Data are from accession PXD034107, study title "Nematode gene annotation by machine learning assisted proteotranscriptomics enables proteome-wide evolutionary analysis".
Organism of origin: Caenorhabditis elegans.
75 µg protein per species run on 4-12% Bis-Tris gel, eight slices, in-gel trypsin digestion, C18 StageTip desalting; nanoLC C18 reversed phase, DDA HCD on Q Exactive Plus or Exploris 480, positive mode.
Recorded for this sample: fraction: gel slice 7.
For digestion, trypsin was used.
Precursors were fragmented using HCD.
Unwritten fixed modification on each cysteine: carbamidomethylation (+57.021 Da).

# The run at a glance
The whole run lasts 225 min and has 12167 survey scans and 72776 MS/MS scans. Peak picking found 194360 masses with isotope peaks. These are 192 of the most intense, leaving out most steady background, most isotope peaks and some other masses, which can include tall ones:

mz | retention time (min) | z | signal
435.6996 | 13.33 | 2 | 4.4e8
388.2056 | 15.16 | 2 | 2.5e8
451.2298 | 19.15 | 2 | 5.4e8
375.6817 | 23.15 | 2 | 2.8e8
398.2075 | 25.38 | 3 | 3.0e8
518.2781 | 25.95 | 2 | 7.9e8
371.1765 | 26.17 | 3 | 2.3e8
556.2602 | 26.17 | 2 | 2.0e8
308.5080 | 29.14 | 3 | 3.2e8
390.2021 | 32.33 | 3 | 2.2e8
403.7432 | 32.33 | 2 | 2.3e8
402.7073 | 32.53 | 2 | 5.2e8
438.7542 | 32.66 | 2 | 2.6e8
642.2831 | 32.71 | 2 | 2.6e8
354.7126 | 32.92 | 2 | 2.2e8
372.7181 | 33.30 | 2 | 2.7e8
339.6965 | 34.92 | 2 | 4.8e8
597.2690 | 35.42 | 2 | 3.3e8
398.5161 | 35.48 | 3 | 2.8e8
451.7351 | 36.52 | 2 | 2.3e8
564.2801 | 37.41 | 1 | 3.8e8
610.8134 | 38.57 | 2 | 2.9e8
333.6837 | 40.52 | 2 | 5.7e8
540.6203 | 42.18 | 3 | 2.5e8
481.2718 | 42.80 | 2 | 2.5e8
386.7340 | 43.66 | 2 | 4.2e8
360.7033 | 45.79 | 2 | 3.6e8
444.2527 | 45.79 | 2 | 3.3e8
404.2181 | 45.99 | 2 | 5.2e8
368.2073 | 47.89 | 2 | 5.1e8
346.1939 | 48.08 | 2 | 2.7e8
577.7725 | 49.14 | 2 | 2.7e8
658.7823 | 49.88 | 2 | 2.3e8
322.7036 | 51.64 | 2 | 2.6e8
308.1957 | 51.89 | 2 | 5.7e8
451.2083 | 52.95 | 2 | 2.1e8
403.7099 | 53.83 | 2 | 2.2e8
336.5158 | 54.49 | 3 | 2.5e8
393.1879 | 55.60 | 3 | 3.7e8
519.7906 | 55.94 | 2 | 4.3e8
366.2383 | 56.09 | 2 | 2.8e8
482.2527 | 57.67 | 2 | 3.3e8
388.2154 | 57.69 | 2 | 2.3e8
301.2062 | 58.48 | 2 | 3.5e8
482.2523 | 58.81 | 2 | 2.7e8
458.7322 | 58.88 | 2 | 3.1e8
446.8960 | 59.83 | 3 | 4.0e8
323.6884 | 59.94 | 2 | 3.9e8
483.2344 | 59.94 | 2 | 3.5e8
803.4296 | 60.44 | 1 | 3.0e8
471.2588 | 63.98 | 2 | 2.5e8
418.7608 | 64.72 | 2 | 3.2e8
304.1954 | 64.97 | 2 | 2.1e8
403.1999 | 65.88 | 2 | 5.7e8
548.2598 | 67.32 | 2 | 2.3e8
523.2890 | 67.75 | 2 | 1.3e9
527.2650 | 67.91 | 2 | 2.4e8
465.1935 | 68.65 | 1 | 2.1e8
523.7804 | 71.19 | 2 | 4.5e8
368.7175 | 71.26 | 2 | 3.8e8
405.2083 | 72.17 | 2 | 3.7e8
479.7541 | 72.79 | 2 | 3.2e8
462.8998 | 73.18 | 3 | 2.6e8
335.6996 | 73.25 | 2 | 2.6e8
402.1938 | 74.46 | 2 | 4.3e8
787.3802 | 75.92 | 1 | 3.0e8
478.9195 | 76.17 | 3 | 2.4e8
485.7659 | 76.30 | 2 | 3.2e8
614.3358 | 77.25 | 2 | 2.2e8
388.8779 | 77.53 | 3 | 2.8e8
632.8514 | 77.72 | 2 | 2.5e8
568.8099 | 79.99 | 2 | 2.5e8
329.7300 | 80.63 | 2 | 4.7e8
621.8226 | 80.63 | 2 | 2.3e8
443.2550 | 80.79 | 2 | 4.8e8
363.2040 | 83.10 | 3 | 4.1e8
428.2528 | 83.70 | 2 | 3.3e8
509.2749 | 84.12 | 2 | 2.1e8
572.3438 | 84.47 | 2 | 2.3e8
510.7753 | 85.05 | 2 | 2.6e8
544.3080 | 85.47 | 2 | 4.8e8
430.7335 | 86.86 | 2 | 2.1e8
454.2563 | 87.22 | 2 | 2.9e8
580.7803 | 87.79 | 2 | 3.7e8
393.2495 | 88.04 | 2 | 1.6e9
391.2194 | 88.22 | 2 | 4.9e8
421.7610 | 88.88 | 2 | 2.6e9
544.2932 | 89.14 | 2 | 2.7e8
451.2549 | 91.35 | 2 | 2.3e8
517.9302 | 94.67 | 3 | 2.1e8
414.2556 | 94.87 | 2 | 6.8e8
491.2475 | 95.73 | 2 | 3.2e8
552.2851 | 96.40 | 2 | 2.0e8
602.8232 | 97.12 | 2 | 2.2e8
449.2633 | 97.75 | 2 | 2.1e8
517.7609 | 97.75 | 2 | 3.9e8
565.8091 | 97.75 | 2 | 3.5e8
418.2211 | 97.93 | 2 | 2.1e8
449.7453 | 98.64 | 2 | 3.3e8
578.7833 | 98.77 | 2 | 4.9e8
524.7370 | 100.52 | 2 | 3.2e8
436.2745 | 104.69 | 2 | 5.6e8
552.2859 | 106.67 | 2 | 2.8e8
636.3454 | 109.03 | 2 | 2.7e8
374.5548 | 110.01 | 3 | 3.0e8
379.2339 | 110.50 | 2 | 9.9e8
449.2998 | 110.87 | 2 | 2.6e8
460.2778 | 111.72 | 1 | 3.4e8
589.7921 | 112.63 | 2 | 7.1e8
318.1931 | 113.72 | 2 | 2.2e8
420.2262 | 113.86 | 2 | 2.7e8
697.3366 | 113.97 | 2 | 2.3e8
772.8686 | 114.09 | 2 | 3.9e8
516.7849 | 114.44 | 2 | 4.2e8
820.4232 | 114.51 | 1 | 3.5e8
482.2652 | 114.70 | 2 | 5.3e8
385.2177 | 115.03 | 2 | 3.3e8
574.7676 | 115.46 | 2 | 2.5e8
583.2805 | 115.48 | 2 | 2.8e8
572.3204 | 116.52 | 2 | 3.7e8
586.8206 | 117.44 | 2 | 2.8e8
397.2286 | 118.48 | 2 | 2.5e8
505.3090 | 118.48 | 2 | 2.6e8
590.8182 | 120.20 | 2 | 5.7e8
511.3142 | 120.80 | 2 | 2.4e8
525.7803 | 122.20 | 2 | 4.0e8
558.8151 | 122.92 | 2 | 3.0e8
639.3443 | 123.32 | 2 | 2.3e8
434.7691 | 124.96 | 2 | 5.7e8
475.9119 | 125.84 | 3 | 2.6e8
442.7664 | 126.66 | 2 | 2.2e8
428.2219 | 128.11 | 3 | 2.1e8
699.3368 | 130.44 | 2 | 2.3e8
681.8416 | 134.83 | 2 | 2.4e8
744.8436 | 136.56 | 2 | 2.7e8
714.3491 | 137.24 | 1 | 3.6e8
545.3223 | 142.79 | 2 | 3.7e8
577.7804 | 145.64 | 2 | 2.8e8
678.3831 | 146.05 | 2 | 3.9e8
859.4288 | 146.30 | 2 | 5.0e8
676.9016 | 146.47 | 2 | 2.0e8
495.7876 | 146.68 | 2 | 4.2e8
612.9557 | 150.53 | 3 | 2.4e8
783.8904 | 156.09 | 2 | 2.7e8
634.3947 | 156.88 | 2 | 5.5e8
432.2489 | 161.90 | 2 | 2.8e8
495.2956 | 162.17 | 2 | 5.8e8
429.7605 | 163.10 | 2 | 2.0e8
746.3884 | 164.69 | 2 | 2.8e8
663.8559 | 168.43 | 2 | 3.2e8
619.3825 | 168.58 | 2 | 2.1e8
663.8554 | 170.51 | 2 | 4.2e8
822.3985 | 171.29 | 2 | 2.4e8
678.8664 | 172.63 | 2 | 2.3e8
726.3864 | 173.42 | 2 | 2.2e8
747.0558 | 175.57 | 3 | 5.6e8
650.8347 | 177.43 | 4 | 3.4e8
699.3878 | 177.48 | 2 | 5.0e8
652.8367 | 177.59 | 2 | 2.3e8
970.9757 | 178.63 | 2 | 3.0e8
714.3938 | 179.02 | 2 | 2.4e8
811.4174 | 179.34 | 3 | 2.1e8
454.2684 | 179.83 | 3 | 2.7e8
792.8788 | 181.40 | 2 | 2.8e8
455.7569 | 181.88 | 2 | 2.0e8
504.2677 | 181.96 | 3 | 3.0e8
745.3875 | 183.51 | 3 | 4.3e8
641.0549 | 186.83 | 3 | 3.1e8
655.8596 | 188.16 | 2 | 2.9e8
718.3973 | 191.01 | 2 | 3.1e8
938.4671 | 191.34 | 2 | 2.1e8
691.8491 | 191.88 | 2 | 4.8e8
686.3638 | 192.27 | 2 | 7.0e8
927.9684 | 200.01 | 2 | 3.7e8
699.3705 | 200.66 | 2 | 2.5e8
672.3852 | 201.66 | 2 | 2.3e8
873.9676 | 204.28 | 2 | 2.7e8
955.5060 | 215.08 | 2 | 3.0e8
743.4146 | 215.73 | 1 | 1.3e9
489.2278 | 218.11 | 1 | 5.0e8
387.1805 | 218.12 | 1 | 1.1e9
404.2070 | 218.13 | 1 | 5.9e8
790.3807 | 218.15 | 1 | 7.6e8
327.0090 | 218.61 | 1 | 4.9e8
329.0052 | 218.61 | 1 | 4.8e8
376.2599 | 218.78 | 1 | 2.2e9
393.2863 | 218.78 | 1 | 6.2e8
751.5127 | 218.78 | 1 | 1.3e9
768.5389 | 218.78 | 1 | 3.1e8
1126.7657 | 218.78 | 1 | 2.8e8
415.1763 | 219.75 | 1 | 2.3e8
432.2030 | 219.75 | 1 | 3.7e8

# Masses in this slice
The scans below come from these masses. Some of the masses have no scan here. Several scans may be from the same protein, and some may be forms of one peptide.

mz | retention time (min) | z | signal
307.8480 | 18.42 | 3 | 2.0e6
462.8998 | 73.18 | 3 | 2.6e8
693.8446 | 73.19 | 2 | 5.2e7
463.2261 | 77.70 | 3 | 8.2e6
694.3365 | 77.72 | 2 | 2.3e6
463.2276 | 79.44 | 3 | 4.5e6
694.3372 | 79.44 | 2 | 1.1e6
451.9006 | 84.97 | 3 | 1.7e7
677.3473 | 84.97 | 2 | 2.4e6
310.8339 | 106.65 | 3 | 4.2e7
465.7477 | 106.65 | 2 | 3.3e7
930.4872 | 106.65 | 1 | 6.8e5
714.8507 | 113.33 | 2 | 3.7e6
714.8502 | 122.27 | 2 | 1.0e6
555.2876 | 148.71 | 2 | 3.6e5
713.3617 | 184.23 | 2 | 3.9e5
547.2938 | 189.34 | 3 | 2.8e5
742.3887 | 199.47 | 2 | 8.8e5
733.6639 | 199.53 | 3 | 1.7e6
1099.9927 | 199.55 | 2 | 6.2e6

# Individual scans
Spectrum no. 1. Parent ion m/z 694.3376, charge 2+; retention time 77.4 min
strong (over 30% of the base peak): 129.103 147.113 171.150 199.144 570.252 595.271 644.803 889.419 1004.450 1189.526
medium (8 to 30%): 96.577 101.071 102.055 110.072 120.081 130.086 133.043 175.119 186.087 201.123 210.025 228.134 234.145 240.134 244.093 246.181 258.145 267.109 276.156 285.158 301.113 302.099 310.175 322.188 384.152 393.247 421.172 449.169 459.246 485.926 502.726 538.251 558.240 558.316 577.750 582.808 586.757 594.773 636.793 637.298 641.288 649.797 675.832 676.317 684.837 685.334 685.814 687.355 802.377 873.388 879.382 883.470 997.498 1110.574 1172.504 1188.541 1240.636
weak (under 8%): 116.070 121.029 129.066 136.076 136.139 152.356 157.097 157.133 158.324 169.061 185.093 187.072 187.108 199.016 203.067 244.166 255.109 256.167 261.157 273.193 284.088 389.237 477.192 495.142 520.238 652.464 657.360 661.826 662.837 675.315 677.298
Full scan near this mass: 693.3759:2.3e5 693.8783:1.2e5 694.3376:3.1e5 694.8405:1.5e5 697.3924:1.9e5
Matched peaks: y1 +R at 175.119; y2 +F at 322.188; y3 +H at 459.246; y4 +V at 558.316; y5 +E at 687.355; y6 +N[+0.9840] at 802.377; y7 +S at 889.419; y8 +D at 1004.450; y8 2+ at 502.726; y10 +GQ at 1189.526; y10 2+ at 595.271; y11 2+ +V at 644.803; b2 +VV at 199.144; b3 +G at 256.167; y9-NH3 2+ at 558.240; y10-NH3 at 1172.504; y10-NH3 2+ at 586.757; a2 at 171.150; prec-H2O 2+ at 685.334; prec-NH3 2+ at 685.814; int. VG-CO at 129.103; int. VG at 157.097; int. GQ at 186.087; int. DS at 203.067; int. QD at 244.093; int. VGQ at 285.158; int. GQD at 301.113; imm Q at 101.071; imm E at 102.055; imm H at 110.072; imm F at 120.081
Proposed peptide: VVGQDSN[+0.9840]EVHFR (0.99)
Source protein: Small ubiquitin-related modifier (smo-1, P55853, Caenorhabditis elegans)

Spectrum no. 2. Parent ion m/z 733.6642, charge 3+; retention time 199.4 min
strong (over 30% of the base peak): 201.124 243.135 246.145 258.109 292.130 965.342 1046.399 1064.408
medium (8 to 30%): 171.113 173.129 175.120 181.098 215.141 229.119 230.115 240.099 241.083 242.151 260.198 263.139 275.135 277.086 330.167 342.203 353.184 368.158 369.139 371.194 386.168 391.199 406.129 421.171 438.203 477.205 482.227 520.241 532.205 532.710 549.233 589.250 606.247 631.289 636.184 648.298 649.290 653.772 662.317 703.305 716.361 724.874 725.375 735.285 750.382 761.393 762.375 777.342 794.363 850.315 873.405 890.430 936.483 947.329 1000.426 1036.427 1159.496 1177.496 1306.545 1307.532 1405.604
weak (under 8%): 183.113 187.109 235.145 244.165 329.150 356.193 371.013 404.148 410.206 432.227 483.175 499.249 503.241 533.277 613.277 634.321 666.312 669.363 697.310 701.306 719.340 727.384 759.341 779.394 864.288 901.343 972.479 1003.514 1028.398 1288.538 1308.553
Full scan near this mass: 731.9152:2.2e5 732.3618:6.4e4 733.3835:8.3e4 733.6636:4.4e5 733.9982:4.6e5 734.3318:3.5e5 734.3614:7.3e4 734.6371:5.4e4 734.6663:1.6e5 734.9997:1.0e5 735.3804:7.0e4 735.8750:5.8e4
Matched peaks: y3 +LGG at 246.145; y5 +EQ at 503.241; y7 +YQ at 794.363; b2 +TL at 215.141; b6 at 735.285; b7 +D at 850.315; b8 +D at 965.342; b9 +V at 1064.408; b10 +I at 1177.496; b11 +E at 1306.545; b12 +V at 1405.604; y4-H2O at 356.193; y7-NH3 at 777.342; b8-CH4SO at 901.343; b8-H2O at 947.329; b9-H2O at 1046.399; b10-H2O at 1159.496; b11-H2O at 1288.538; int. VIE at 342.203; int. EQL-H2O at 353.184; int. QEQ-H2O at 368.158; int. EQL at 371.194; int. QEQ at 386.168; int. VYQ at 391.199; int. EM[+15.9949]E at 406.129; int. YQE at 421.171; int. QEQL at 499.249; int. EVYQ at 520.241; int. YQEQ at 549.233
Proposed peptide: TLEM[+15.9949]EDDDVIEVYQEQLGG (0.98)
Source protein: Small ubiquitin-related modifier (smo-1, P55853, Caenorhabditis elegans)

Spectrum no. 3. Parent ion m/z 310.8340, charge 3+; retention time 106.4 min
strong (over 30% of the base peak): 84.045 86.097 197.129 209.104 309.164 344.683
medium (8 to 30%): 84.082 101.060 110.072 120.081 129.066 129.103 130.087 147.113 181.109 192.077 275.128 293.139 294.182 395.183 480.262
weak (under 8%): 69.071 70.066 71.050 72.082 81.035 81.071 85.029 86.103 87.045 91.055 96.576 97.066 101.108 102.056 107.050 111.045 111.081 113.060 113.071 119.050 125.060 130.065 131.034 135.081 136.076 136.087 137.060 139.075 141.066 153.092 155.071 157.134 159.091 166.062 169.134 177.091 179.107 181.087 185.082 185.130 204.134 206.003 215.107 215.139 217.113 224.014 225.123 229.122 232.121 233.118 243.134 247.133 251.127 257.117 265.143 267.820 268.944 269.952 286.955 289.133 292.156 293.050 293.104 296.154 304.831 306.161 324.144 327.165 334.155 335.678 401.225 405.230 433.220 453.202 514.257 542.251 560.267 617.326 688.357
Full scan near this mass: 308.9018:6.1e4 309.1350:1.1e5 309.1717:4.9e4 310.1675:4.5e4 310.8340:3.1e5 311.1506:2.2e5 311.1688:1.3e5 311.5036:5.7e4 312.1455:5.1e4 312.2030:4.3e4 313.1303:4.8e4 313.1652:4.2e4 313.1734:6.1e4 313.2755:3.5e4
Matched peaks: y1 +K at 147.113; y2 +F at 294.182; y3 +W at 480.262; y4 +H at 617.326; y4 2+ at 309.164; y5 +A at 688.357; y5 2+ at 344.683; y6 2+ +I at 401.225; y6 3+ at 267.820; b2 +EI at 243.134; y1-H2O at 129.103; y1-NH3 at 130.087; y3-NH3 2+ at 232.121; b2-H2O at 225.123; b4-H2O at 433.220; b4-H2O 2+ at 217.113; a1 at 102.056; a2 at 215.139; prec-H2O 3+ at 304.831; int. IA-CO at 157.134; int. AH-CO at 181.109; int. IA at 185.130; int. AH at 209.104; int. WF-CO at 306.161; int. HW at 324.144; int. WF at 334.155; int. AHW at 395.183; int. AHWF at 542.251; imm E-H2O at 84.045; imm K-NH3 at 84.082; imm L/I at 86.097; imm K at 101.108; imm H at 110.072; imm F at 120.081; imm W at 159.091
Proposed peptide: EIAHWFK (0.99)
Source protein: Nucleoside diphosphate kinase (ndk-1, Q93576, Caenorhabditis elegans)

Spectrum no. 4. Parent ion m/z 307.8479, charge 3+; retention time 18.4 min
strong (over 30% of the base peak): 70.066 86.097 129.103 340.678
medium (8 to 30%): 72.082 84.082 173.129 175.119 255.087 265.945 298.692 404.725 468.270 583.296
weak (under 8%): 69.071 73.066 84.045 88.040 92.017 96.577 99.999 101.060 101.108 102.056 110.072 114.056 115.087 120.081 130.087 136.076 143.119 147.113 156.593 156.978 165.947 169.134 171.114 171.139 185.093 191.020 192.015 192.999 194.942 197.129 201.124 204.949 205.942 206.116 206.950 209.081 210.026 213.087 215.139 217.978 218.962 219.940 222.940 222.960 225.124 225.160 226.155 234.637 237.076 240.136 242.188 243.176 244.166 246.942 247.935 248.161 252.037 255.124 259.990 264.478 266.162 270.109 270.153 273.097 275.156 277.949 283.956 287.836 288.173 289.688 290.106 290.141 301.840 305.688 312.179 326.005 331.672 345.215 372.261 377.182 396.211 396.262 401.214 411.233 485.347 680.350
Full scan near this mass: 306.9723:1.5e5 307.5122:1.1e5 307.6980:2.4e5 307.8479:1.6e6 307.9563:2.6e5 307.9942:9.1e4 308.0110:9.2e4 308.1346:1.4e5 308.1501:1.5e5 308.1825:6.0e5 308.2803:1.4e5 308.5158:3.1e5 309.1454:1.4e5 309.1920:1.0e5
Matched peaks: y1 +R at 175.119; y2 +H at 312.179; y2 2+ at 156.593; y4 +GV at 468.270; y4 2+ at 234.637; y5 +D at 583.296; y6 +P at 680.350; y6 2+ at 340.678; y7 2+ +K at 404.725; y7 3+ at 270.153; b2 +IK at 242.188; y6-H2O 2+ at 331.672; y7-NH3 2+ at 396.211; b2-NH3 at 225.160; int. PDG at 270.109; imm P at 70.066; imm V at 72.082; imm K-NH3 at 84.082; imm L/I at 86.097; imm D at 88.040; imm K at 101.108; imm H at 110.072
Proposed peptide: IKPDGVHR (0.99)
Source protein: Nucleoside diphosphate kinase (ndk-1, Q93576, Caenorhabditis elegans)

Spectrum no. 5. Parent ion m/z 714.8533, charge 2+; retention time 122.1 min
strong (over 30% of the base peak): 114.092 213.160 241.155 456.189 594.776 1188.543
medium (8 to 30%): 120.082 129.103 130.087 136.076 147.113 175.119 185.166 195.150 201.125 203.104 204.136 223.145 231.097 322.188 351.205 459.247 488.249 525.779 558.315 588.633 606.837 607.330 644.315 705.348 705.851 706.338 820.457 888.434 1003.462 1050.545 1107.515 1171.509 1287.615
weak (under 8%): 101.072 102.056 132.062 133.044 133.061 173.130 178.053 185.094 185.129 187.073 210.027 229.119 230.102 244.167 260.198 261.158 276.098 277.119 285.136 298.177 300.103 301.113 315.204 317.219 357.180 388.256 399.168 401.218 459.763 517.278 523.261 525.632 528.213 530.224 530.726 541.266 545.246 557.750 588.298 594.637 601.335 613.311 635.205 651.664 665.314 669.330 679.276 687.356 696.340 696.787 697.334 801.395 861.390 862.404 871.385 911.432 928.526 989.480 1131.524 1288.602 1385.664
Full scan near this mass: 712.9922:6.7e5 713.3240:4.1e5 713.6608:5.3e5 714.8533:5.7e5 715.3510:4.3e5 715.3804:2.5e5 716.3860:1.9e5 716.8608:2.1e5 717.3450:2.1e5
Against scan 1, this peptide measures about 41.03 Da heavier. Recurring here: scan 1's y1, y2, y3, y4 and y5.
Matched peaks: y1 +R at 175.119; y2 +F at 322.188; y3 +H at 459.247; y4 +V at 558.315; y5 +E at 687.356; y6 +N at 801.395; y7 +S at 888.434; y8 +D at 1003.462; y9 +Q at 1131.524; y10 +G at 1188.543; y10 2+ at 594.776; y11 +V at 1287.615; y11 2+ at 644.315; b2 +[+42.0106]-VV at 241.155; b3 +G at 298.177; b5 +QD at 541.266; b8 +SNE at 871.385; b10 +VH at 1107.515; y9-NH3 2+ at 557.750; y10-NH3 at 1171.509; b2-H2O at 223.145; b5-H2O at 523.261; b10-H2O 2+ at 545.246; a1 at 114.092; a2 at 213.160; prec-H2O 2+ at 705.851; prec-NH3 2+ at 706.338; int. EV-CO at 201.125; int. EV at 229.119; int. HF at 285.136; int. GQD at 301.113; imm Q at 101.072; imm E at 102.056; imm F at 120.082
Proposed peptide: [+42.0106]-VVGQDSNEVHFR (0.80)
Source protein: Small ubiquitin-related modifier (smo-1, P55853, Caenorhabditis elegans), if the peptide is right

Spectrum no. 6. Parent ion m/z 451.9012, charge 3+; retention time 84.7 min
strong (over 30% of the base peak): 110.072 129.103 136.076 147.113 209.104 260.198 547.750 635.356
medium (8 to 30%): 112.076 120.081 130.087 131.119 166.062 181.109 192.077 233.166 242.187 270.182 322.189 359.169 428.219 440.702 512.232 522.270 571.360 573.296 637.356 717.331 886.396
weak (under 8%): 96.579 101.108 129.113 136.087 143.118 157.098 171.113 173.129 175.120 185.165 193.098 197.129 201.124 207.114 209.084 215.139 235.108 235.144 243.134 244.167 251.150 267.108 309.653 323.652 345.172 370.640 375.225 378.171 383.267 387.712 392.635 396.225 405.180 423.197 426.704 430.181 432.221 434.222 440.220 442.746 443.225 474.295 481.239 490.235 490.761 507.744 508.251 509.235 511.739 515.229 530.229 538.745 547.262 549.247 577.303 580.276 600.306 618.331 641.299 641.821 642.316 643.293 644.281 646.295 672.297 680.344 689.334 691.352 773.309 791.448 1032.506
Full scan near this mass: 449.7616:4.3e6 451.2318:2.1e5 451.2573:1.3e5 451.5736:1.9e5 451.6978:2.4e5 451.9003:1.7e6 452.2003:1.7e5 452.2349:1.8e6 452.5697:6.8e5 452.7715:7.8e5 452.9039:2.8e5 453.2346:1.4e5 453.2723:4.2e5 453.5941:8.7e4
Matched peaks: y1 +K at 147.113; y2 +L at 260.198; y3 +D at 375.225; y8 at 1032.506; y9 2+ +L at 573.296; y10 2+ +H at 641.821; y10 3+ at 428.219; b2 +AH at 209.104; b3 +L at 322.189; b8 2+ at 490.235; b9 2+ +D at 547.750; y1-H2O at 129.103; y1-NH3 at 130.087; y2-H2O at 242.187; y7-H2O 2+ at 443.225; y8-H2O 2+ at 507.744; b9-H2O 2+ at 538.745; a2 at 181.109; int. LE-CO at 215.139; int. LE at 243.134; int. HL at 251.150; imm K at 101.108; imm H at 110.072; imm Y at 136.076; y8-H2O 2+ isotope at 508.251
Proposed peptide: AHLEVHYQ[+0.9840]DLK (0.90)
Source protein: Nucleoside diphosphate kinase (ndk-1, Q93576, Caenorhabditis elegans)

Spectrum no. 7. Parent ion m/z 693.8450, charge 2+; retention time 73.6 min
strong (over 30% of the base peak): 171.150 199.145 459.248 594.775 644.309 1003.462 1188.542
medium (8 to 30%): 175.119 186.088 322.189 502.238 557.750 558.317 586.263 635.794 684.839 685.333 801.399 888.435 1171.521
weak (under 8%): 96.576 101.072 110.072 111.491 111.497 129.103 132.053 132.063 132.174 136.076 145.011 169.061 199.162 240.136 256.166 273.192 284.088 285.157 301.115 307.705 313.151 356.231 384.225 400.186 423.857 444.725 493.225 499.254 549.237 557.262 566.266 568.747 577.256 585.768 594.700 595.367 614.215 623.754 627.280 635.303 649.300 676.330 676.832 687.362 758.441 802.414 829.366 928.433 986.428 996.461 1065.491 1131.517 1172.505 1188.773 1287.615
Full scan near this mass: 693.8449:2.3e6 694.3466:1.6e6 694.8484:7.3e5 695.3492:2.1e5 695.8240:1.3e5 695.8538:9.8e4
Compared with scan 1, this peptide measures about 0.99 Da lighter. Shared peaks include that scan's b2, b3, y1, y2, y3, y4 and y5. Moved by the same mass, divided by the ion's charge: that scan's y6 to 801.399, y7 to 888.435, y8 to 1003.462, y8 2+ to 502.238, y10 to 1188.542.
Matched peaks: y1 +R at 175.119; y2 +F at 322.189; y3 +H at 459.248; y4 +V at 558.317; y5 +E at 687.362; y6 +N at 801.399; y7 +S at 888.435; y7 2+ at 444.725; y8 +D at 1003.462; y8 2+ at 502.238; y9 +Q at 1131.517; y9 2+ at 566.266; y10 +G at 1188.542; y10 2+ at 594.775; y11 +V at 1287.615; y11 2+ at 644.309; b2 +VV at 199.145; b3 +G at 256.166; b4 +Q at 384.225; b5 +D at 499.254; b8 +SNE at 829.366; b9 +V at 928.433; b10 +H at 1065.491; y8-NH3 at 986.428; y8-H2O 2+ at 493.225; y9-H2O 2+ at 557.262; y9-NH3 2+ at 557.750; y10-NH3 at 1171.521; y10-H2O 2+ at 585.768; y10-NH3 2+ at 586.263; y11-H2O 2+ at 635.303; y11-NH3 2+ at 635.794; a2 at 171.150; a4 at 356.231; prec-H2O 2+ at 684.839; prec-NH3 2+ at 685.333; int. GQ at 186.088; int. VGQ at 285.157; int. GQD at 301.115; int. VGQD at 400.186; imm Q at 101.072; imm H at 110.072
Proposed peptide: VVGQDSNEVHFR (0.99)
Source protein: Small ubiquitin-related modifier (smo-1, P55853, Caenorhabditis elegans)

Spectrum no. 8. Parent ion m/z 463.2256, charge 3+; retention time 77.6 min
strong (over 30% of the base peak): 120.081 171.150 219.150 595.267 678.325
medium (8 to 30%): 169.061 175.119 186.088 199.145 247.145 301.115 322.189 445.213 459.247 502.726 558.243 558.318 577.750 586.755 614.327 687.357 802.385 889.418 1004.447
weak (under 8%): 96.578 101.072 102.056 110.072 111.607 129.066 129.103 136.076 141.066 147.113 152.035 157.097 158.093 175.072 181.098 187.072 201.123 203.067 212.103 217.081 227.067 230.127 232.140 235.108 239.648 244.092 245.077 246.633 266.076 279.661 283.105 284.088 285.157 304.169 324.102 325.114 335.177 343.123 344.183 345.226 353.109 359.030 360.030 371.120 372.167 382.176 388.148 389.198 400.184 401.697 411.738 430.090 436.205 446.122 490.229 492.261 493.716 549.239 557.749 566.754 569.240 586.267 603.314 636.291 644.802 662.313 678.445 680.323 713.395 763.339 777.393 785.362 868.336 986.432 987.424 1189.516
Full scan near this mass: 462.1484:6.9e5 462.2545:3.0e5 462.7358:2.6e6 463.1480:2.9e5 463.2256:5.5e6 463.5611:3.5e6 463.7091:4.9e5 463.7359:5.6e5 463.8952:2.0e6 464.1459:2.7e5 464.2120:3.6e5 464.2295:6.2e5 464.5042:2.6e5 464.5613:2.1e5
The same neutral mass as scan 1, in a different charge state and at about the same time. The peaks in common include that scan's y5, y6, y7, y8, y8 2+, y10, y10 2+ and y11 2+.
Matched peaks: y1 +R at 175.119; y2 +F at 322.189; y3 +H at 459.247; y3 2+ at 230.127; y4 +V at 558.318; y4 2+ at 279.661; y5 +E at 687.357; y5 2+ at 344.183; y6 +N[+0.9840] at 802.385; y6 2+ at 401.697; y7 +S at 889.418; y7 2+ at 445.213; y8 +D at 1004.447; y8 2+ at 502.726; y9 2+ +Q at 566.754; y10 +G at 1189.516; y10 2+ at 595.267; y11 2+ +V at 644.802; b2 +VV at 199.145; y1-NH3 at 158.093; y5-H2O 2+ at 335.177; y6-NH3 at 785.362; y7-H2O 2+ at 436.205; y8-H2O at 986.432; y8-NH3 at 987.424; y8-H2O 2+ at 493.716; y9-H2O 2+ at 557.749; y9-NH3 2+ at 558.243; y10-H2O 2+ at 586.267; y10-NH3 2+ at 586.755; y11-NH3 2+ at 636.291; a2 at 171.150; int. VG-CO at 129.103; int. VG at 157.097; int. DS-CO at 175.072; int. GQ at 186.088; int. DS at 203.067; int. N[+0.9840]E-CO at 217.081; int. N[+0.9840]E-H2O at 227.067; int. QD at 244.092; int. N[+0.9840]E at 245.077; int. VGQ at 285.157; int. GQD at 301.115; int. GQDS at 388.148; int. VGQD at 400.184; imm Q at 101.072; imm E at 102.056; imm H at 110.072; imm F at 120.081
Proposed peptide: VVGQDSN[+0.9840]EVHFR (0.99)
Source protein: Small ubiquitin-related modifier (smo-1, P55853, Caenorhabditis elegans)

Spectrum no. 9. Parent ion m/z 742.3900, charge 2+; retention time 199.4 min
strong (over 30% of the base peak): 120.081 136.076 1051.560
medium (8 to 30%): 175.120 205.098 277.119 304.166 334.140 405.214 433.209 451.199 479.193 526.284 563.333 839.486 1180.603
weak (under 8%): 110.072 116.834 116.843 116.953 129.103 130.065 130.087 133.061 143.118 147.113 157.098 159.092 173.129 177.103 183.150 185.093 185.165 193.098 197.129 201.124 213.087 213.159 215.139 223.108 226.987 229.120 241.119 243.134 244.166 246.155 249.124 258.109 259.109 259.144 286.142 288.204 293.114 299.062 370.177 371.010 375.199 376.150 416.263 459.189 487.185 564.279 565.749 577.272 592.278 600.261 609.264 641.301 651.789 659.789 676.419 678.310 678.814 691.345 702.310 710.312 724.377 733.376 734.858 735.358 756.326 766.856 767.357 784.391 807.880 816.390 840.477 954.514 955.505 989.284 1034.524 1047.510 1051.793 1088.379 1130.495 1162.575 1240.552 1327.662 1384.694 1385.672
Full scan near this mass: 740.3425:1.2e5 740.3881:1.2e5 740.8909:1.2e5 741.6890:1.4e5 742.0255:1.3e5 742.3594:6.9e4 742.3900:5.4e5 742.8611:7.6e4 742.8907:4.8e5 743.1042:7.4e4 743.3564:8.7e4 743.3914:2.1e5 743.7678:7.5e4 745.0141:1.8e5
Matched peaks: y1 +R at 175.120; y2 +L at 288.204; y3 +Q at 416.263; y4 +F at 563.333; y5 +L at 676.419; y6 +Y at 839.486; y7 +D at 954.514; y8 +P at 1051.560; y8 2+ at 526.284; y9 +Q[+0.9840] at 1180.603; y10 +F at 1327.662; y11 +G at 1384.694; b2 +VG at 157.098; b3 +F at 304.166; b4 +Q[+0.9840] at 433.209; a2 at 129.103; a4 at 405.214; prec-H2O 2+ at 733.376; int. GF-CO at 177.103; int. PD-CO at 185.093; int. GF at 205.098; int. PD at 213.087; int. FQ[+0.9840]-CO at 249.124; int. FQ[+0.9840] at 277.119; int. GFQ[+0.9840] at 334.140; int. PDY at 376.150; imm F at 120.081; imm Y at 136.076
Proposed peptide: VGFQ[+0.9840]PDYLFQLR (0.99)
Source protein: Probable clathrin heavy chain 1 (chc-1, P34574, Caenorhabditis elegans)

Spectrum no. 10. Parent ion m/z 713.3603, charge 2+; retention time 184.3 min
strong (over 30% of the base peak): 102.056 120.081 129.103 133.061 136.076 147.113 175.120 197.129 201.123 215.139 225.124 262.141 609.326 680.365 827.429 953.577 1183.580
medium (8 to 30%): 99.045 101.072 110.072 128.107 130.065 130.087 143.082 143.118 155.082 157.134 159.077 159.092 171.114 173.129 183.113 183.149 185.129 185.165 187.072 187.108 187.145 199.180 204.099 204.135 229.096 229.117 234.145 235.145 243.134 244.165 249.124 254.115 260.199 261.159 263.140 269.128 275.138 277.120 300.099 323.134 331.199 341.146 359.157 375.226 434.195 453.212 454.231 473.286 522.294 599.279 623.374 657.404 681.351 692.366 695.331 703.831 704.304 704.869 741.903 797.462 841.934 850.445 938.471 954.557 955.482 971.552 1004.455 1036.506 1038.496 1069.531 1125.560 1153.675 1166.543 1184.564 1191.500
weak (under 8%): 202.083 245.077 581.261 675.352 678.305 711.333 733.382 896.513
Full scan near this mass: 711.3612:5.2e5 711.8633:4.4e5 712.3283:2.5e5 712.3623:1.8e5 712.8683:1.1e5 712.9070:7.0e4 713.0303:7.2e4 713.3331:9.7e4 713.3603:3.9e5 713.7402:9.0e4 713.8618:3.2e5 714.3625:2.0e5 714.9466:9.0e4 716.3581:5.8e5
Matched peaks: y1 +K at 147.113; y2 +D at 262.141; y3 +I at 375.226; y4 +F at 522.294; y5 +S at 609.326; y6 +A at 680.365; y7 +F at 827.429; y8 +Q at 955.482; y9 +N at 1069.531; y10 +N at 1183.580; b2 +[+42.0106]-SL at 243.134; b5 +NNQ at 599.279; y1-H2O at 129.103; y1-NH3 at 130.087; y8-NH3 at 938.471; y10-NH3 at 1166.543; b2-H2O at 225.124; b4-H2O at 453.212; b5-H2O at 581.261; a1 at 102.056; a2 at 215.139; imm Q at 101.072; imm F at 120.081
Proposed peptide: [+42.0106]-SLNNQFASFIDK (0.85)
Source protein: Keratin, type II cytoskeletal 1 (KRT1, P04264, Homo sapiens) (or a close relative), a common contaminant

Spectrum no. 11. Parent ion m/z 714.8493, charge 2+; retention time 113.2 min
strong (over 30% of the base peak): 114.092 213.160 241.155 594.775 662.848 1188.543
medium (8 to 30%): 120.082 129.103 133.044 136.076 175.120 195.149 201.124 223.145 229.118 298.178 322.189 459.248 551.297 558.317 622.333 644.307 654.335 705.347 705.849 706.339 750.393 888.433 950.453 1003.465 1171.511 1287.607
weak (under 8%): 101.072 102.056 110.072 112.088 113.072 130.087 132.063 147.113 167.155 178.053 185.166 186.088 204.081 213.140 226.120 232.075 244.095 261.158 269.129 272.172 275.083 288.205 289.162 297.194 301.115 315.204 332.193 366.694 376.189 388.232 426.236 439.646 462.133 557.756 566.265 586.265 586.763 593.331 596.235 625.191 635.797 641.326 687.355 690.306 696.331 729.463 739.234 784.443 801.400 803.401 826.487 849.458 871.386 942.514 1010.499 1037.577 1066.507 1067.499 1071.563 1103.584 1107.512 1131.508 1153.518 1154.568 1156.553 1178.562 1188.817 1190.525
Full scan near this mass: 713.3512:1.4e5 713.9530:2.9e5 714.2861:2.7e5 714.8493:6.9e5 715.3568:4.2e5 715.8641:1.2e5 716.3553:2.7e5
Compared with scan 7, the neutral mass is about 42.01 Da heavier. The peaks in common include scan 7's y6, y7, y8, y9 2+, y10, y10 2+, y11 and y11 2+. Shifted by that mass: that scan's b2 to 241.155, b3 to 298.178, b4 to 426.236, b8 to 871.386, b10 to 1107.512.
Matched peaks: y1 +R at 175.120; y2 +F at 322.189; y3 +H at 459.248; y4 +V at 558.317; y5 +E at 687.355; y6 +N at 801.400; y7 +S at 888.433; y8 +D at 1003.465; y9 2+ +Q at 566.265; y10 +G at 1188.543; y10 2+ at 594.775; y11 +V at 1287.607; y11 2+ at 644.307; b2 +[+42.0106]-VV at 241.155; b3 +G at 298.178; b4 +Q at 426.236; b8 at 871.386; b10 +VH at 1107.512; y9-NH3 2+ at 557.756; y10-NH3 at 1171.511; y10-NH3 2+ at 586.265; y11-NH3 2+ at 635.797; b2-H2O at 223.145; a1 at 114.092; a2 at 213.160; prec-H2O 2+ at 705.849; prec-NH3 2+ at 706.339; int. GQ at 186.088; int. EV-CO at 201.124; int. EV at 229.118; int. QD at 244.095; int. GQD at 301.115; imm Q at 101.072; imm E at 102.056; imm H at 110.072; imm R-NH3 at 112.088; imm F at 120.082; y10-NH3 2+ isotope at 586.763
Proposed peptide: [+42.0106]-VVGQDSNEVHFR (0.80)
Source protein: Small ubiquitin-related modifier (smo-1, P55853, Caenorhabditis elegans), if the peptide is right

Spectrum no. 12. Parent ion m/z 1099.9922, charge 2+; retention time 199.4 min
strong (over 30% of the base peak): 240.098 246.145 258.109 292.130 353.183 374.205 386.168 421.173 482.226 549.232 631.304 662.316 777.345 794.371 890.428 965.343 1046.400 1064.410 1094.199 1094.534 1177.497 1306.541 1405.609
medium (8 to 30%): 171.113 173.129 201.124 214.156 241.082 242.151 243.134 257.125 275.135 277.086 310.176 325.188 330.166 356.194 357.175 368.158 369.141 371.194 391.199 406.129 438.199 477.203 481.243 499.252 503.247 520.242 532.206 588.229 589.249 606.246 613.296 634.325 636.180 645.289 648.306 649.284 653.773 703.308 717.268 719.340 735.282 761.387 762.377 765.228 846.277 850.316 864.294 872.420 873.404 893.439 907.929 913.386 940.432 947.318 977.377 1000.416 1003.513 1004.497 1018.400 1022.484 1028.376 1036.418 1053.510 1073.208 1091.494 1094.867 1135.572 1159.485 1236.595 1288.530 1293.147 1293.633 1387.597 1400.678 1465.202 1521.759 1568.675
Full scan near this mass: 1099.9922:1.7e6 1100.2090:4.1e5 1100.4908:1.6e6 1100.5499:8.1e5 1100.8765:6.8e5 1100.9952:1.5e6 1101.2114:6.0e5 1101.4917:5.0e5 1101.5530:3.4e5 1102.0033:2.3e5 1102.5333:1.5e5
The same neutral mass as scan 2, in a different charge state and at about the same time. The peaks in common include that scan's b8, b9, b10, b11, b12, y3, y5 and y7.
Matched peaks: y3 +LGG at 246.145; y4 +Q at 374.205; y5 +E at 503.247; y6 +Q at 631.304; y7 +Y at 794.371; y8 +V at 893.439; y9 +E at 1022.484; y10 +I at 1135.572; b6 at 735.282; b7 +D at 850.316; b8 +D at 965.343; b9 +V at 1064.410; b10 +I at 1177.497; b11 +E at 1306.541; b12 +V at 1405.609; b13 +Y at 1568.675; y4-H2O at 356.194; y4-NH3 at 357.175; y6-H2O at 613.296; y7-NH3 at 777.345; b9-CH4SO at 1000.416; b9-H2O at 1046.400; b10-H2O at 1159.485; b11-H2O at 1288.530; b12-H2O at 1387.597; a9 at 1036.418; int. EQL-H2O at 353.183; int. QEQ-H2O at 368.158; int. EQL at 371.194; int. QEQ at 386.168; int. VYQ at 391.199; int. EM[+15.9949]E at 406.129; int. YQE at 421.173; int. QEQL at 499.252; int. EVYQ at 520.242; int. YQEQ at 549.232
Proposed peptide: TLEM[+15.9949]EDDDVIEVYQEQLGG (0.98)
Source protein: Small ubiquitin-related modifier (smo-1, P55853, Caenorhabditis elegans)

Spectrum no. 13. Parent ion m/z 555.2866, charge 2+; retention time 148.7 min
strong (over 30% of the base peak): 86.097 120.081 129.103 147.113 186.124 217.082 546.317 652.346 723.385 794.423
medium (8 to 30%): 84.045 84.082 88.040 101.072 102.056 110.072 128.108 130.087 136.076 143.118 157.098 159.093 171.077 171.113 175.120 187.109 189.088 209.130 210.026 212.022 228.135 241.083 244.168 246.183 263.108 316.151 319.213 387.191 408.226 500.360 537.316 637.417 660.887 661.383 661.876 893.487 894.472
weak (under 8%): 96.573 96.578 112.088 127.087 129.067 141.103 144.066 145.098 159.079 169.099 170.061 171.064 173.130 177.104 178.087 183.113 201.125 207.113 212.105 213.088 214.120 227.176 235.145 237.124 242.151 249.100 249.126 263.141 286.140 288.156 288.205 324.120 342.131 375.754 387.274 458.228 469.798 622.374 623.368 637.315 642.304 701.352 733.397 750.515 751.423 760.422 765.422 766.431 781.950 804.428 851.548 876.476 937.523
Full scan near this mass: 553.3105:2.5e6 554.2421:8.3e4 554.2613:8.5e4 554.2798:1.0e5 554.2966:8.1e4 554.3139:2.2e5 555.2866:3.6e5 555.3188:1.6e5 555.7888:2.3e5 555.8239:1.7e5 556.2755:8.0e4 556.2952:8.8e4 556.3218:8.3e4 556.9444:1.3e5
Matched peaks: y1 +K at 147.113; y4 +GGF at 408.226; y6 +PF at 652.346; y7 +A at 723.385; y8 +A at 794.423; y9 +V at 893.487; b2 +TD at 217.082; b3 +V at 316.151; b4 +A at 387.191; b5 +A at 458.228; y1-H2O at 129.103; y1-NH3 at 130.087; a2 at 189.088; a3 at 288.156; int. VAA at 242.151; int. DVA at 286.140; imm K-NH3 at 84.082; imm D at 88.040; imm F at 120.081
Proposed peptide: TDVAAPFGGFK (0.85)
Source protein: 10-formyltetrahydrofolate dehydrogenase (alh-3, G5ECV9, Caenorhabditis elegans)

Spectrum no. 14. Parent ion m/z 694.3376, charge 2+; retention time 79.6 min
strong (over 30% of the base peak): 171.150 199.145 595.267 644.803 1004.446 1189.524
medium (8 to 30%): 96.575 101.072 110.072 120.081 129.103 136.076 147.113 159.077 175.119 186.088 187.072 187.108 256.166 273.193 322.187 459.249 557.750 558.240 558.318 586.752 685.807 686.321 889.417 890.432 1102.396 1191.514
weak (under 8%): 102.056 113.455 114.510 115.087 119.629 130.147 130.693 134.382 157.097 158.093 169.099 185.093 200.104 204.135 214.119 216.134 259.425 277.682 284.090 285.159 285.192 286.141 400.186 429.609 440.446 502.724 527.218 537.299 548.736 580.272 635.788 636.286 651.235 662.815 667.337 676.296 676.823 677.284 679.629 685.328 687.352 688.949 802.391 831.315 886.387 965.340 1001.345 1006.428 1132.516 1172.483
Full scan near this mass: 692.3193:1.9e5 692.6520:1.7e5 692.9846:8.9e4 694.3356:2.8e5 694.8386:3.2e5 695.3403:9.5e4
Same precursor as scan 1, but 2 min later. The peaks in common include that scan's y5, y6, y7, y8, y8 2+, y10, y10 2+ and y11 2+.
Matched peaks: y1 +R at 175.119; y2 +F at 322.187; y3 +H at 459.249; y4 +V at 558.318; y5 +E at 687.352; y6 +N[+0.9840] at 802.391; y7 +S at 889.417; y8 +D at 1004.446; y8 2+ at 502.724; y9 +Q at 1132.516; y10 +G at 1189.524; y10 2+ at 595.267; y11 2+ +V at 644.803; b2 +VV at 199.145; b3 +G at 256.166; y1-NH3 at 158.093; y9-H2O 2+ at 557.750; y9-NH3 2+ at 558.240; y10-NH3 2+ at 586.752; y11-H2O 2+ at 635.788; y11-NH3 2+ at 636.286; a2 at 171.150; prec-H2O 2+ at 685.328; int. VG-CO at 129.103; int. VG at 157.097; int. GQ at 186.088; int. VGQ at 285.159; int. VGQD at 400.186; imm Q at 101.072; imm E at 102.056; imm H at 110.072; imm F at 120.081
Proposed peptide: VVGQDSN[+0.9840]EVHFR (0.99)
Source protein: Small ubiquitin-related modifier (smo-1, P55853, Caenorhabditis elegans)

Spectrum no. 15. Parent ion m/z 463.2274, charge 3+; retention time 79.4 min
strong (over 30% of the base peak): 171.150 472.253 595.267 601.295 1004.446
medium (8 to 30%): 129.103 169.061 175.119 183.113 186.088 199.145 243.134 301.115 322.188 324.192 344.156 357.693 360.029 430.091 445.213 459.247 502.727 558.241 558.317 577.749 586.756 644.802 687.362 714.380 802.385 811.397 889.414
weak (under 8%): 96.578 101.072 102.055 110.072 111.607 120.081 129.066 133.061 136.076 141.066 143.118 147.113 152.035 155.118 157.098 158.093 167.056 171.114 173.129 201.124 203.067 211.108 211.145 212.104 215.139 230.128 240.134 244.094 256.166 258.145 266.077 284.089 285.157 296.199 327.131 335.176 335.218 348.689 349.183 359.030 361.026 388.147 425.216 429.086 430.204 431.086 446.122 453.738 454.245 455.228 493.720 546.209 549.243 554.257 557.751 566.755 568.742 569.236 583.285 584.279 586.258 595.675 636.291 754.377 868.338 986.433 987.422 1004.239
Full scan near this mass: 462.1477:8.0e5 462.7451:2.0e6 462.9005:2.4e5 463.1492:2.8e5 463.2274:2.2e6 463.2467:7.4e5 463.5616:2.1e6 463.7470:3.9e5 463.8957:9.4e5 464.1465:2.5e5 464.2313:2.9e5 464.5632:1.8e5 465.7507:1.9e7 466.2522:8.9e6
The same neutral mass as scan 1, in a different charge state, but 2 min later. The peaks in common include that scan's y4, y5, y6, y7, y8, y8 2+, y10 2+ and y11 2+.
Matched peaks: y1 +R at 175.119; y2 +F at 322.188; y3 +H at 459.247; y3 2+ at 230.128; y4 +V at 558.317; y5 +E at 687.362; y6 +N[+0.9840] at 802.385; y7 +S at 889.414; y7 2+ at 445.213; y8 +D at 1004.446; y8 2+ at 502.727; y9 2+ +Q at 566.755; y10 2+ +G at 595.267; y11 2+ +V at 644.802; y11 3+ at 430.204; b2 +VV at 199.145; b3 +G at 256.166; y1-NH3 at 158.093; y5-H2O 2+ at 335.176; y8-H2O at 986.433; y8-NH3 at 987.422; y8-H2O 2+ at 493.720; y9-H2O 2+ at 557.751; y9-NH3 2+ at 558.241; y10-H2O 2+ at 586.258; y10-NH3 2+ at 586.756; y11-NH3 2+ at 636.291; a2 at 171.150; int. VG-CO at 129.103; int. VG at 157.098; int. GQ at 186.088; int. DS at 203.067; int. QD at 244.094; int. VGQ at 285.157; int. GQD at 301.115; int. GQDS at 388.147; imm Q at 101.072; imm E at 102.055; imm H at 110.072; imm F at 120.081
Proposed peptide: VVGQDSN[+0.9840]EVHFR (0.99)
Source protein: Small ubiquitin-related modifier (smo-1, P55853, Caenorhabditis elegans)

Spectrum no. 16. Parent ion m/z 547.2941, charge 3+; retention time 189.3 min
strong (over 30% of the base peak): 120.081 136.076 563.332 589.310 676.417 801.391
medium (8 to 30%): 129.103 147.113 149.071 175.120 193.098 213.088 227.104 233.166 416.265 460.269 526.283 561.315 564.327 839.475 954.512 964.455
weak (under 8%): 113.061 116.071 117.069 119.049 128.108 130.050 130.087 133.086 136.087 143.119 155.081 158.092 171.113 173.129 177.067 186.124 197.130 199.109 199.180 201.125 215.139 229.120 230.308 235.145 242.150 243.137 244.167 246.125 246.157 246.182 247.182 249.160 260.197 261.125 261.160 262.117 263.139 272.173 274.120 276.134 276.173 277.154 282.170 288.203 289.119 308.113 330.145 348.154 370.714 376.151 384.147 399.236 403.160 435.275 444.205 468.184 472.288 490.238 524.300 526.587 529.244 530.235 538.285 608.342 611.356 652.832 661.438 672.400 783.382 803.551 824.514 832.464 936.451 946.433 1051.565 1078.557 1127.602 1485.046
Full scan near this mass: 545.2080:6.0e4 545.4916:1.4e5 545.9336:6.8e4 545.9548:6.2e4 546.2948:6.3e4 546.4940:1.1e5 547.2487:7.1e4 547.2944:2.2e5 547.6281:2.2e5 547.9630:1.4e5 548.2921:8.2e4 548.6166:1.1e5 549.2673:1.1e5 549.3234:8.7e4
Compared with scan 9, the neutral mass is about 156.10 Da heavier. The peaks in common include scan 9's y2, y3, y4, y5, y6, y7, y8 and y8 2+. Shifted by that mass: scan 9's b3 to 460.269 (b4 here), b4 to 589.310 (b5 here).
Matched peaks: y1 +R at 175.120; y2 +L at 288.203; y3 +Q at 416.265; y4 +F at 563.332; y4 2+ at 282.170; y5 +L at 676.417; y6 +Y at 839.475; y7 +D at 954.512; y8 +P at 1051.565; y8 2+ at 526.283; b4 at 460.269; b5 +Q[+0.9840] at 589.310; b7 +PD at 801.391; b8 +Y at 964.455; y1-NH3 at 158.092; y3-NH3 at 399.236; b7-H2O at 783.382; b8-H2O at 946.433; a5 at 561.315; int. Q[+0.9840]P-CO at 199.109; int. PD at 213.088; int. Q[+0.9840]P at 227.104; int. LF-CO at 233.166; int. QL at 242.150; int. YL-CO at 249.160; int. LF at 261.160; int. FQ at 276.134; int. YL at 277.154; int. PDY at 376.151; imm F at 120.081; imm Y at 136.076
Proposed peptide: RVGFQ[+0.9840]PDYLFQLR (0.99)
Source protein: Probable clathrin heavy chain 1 (chc-1, P34574, Caenorhabditis elegans)

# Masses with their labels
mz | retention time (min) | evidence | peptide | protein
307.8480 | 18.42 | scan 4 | IKPDGVHR | ndk-1
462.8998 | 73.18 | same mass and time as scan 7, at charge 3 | VVGQDSNEVHFR | smo-1
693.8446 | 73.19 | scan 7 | VVGQDSNEVHFR | smo-1
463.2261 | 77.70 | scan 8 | VVGQDSN[+0.9840]EVHFR | smo-1
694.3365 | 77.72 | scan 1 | VVGQDSN[+0.9840]EVHFR | smo-1
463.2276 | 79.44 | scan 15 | VVGQDSN[+0.9840]EVHFR | smo-1
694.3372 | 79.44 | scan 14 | VVGQDSN[+0.9840]EVHFR | smo-1
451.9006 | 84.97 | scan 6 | AHLEVHYQ[+0.9840]DLK | ndk-1
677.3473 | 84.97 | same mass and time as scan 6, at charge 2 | AHLEVHYQ[+0.9840]DLK | ndk-1
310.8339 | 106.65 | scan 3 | EIAHWFK | ndk-1
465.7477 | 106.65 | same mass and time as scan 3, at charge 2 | EIAHWFK | ndk-1
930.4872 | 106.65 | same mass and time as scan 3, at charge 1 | EIAHWFK | ndk-1
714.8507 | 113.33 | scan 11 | [+42.0106]-VVGQDSNEVHFR (uncertain) | smo-1, if the peptide is right
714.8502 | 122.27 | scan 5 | [+42.0106]-VVGQDSNEVHFR (uncertain) | smo-1, if the peptide is right
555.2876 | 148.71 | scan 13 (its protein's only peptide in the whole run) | TDVAAPFGGFK | alh-3 (rests on one peptide)
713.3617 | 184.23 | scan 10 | [+42.0106]-SLNNQFASFIDK | KRT1 of Homo sapiens (or a close relative), a contaminant
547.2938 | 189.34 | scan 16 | RVGFQ[+0.9840]PDYLFQLR | chc-1
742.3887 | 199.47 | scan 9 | VGFQ[+0.9840]PDYLFQLR | chc-1
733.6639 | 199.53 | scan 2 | TLEM[+15.9949]EDDDVIEVYQEQLGG | smo-1
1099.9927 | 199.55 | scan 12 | TLEM[+15.9949]EDDDVIEVYQEQLGG | smo-1

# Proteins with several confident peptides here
- Scans 1, 2, 7, 8, 12, 14 and 15: 2 peptides of Small ubiquitin-related modifier (smo-1, P55853, Caenorhabditis elegans). These scans cover residues 19-30 and 72-90 of its 91 residues. Scans 5 and 11 may belong here too.
- Scans 3, 4 and 6: 3 peptides of Nucleoside diphosphate kinase (ndk-1, Q93576, Caenorhabditis elegans). These scans cover residues 11-18, 46-56 and 129-135 of its 153 residues.
- Scans 9 and 16: 2 peptides of Probable clathrin heavy chain 1 (chc-1, P34574, Caenorhabditis elegans). These scans cover residues 505-517 of its 1681 residues.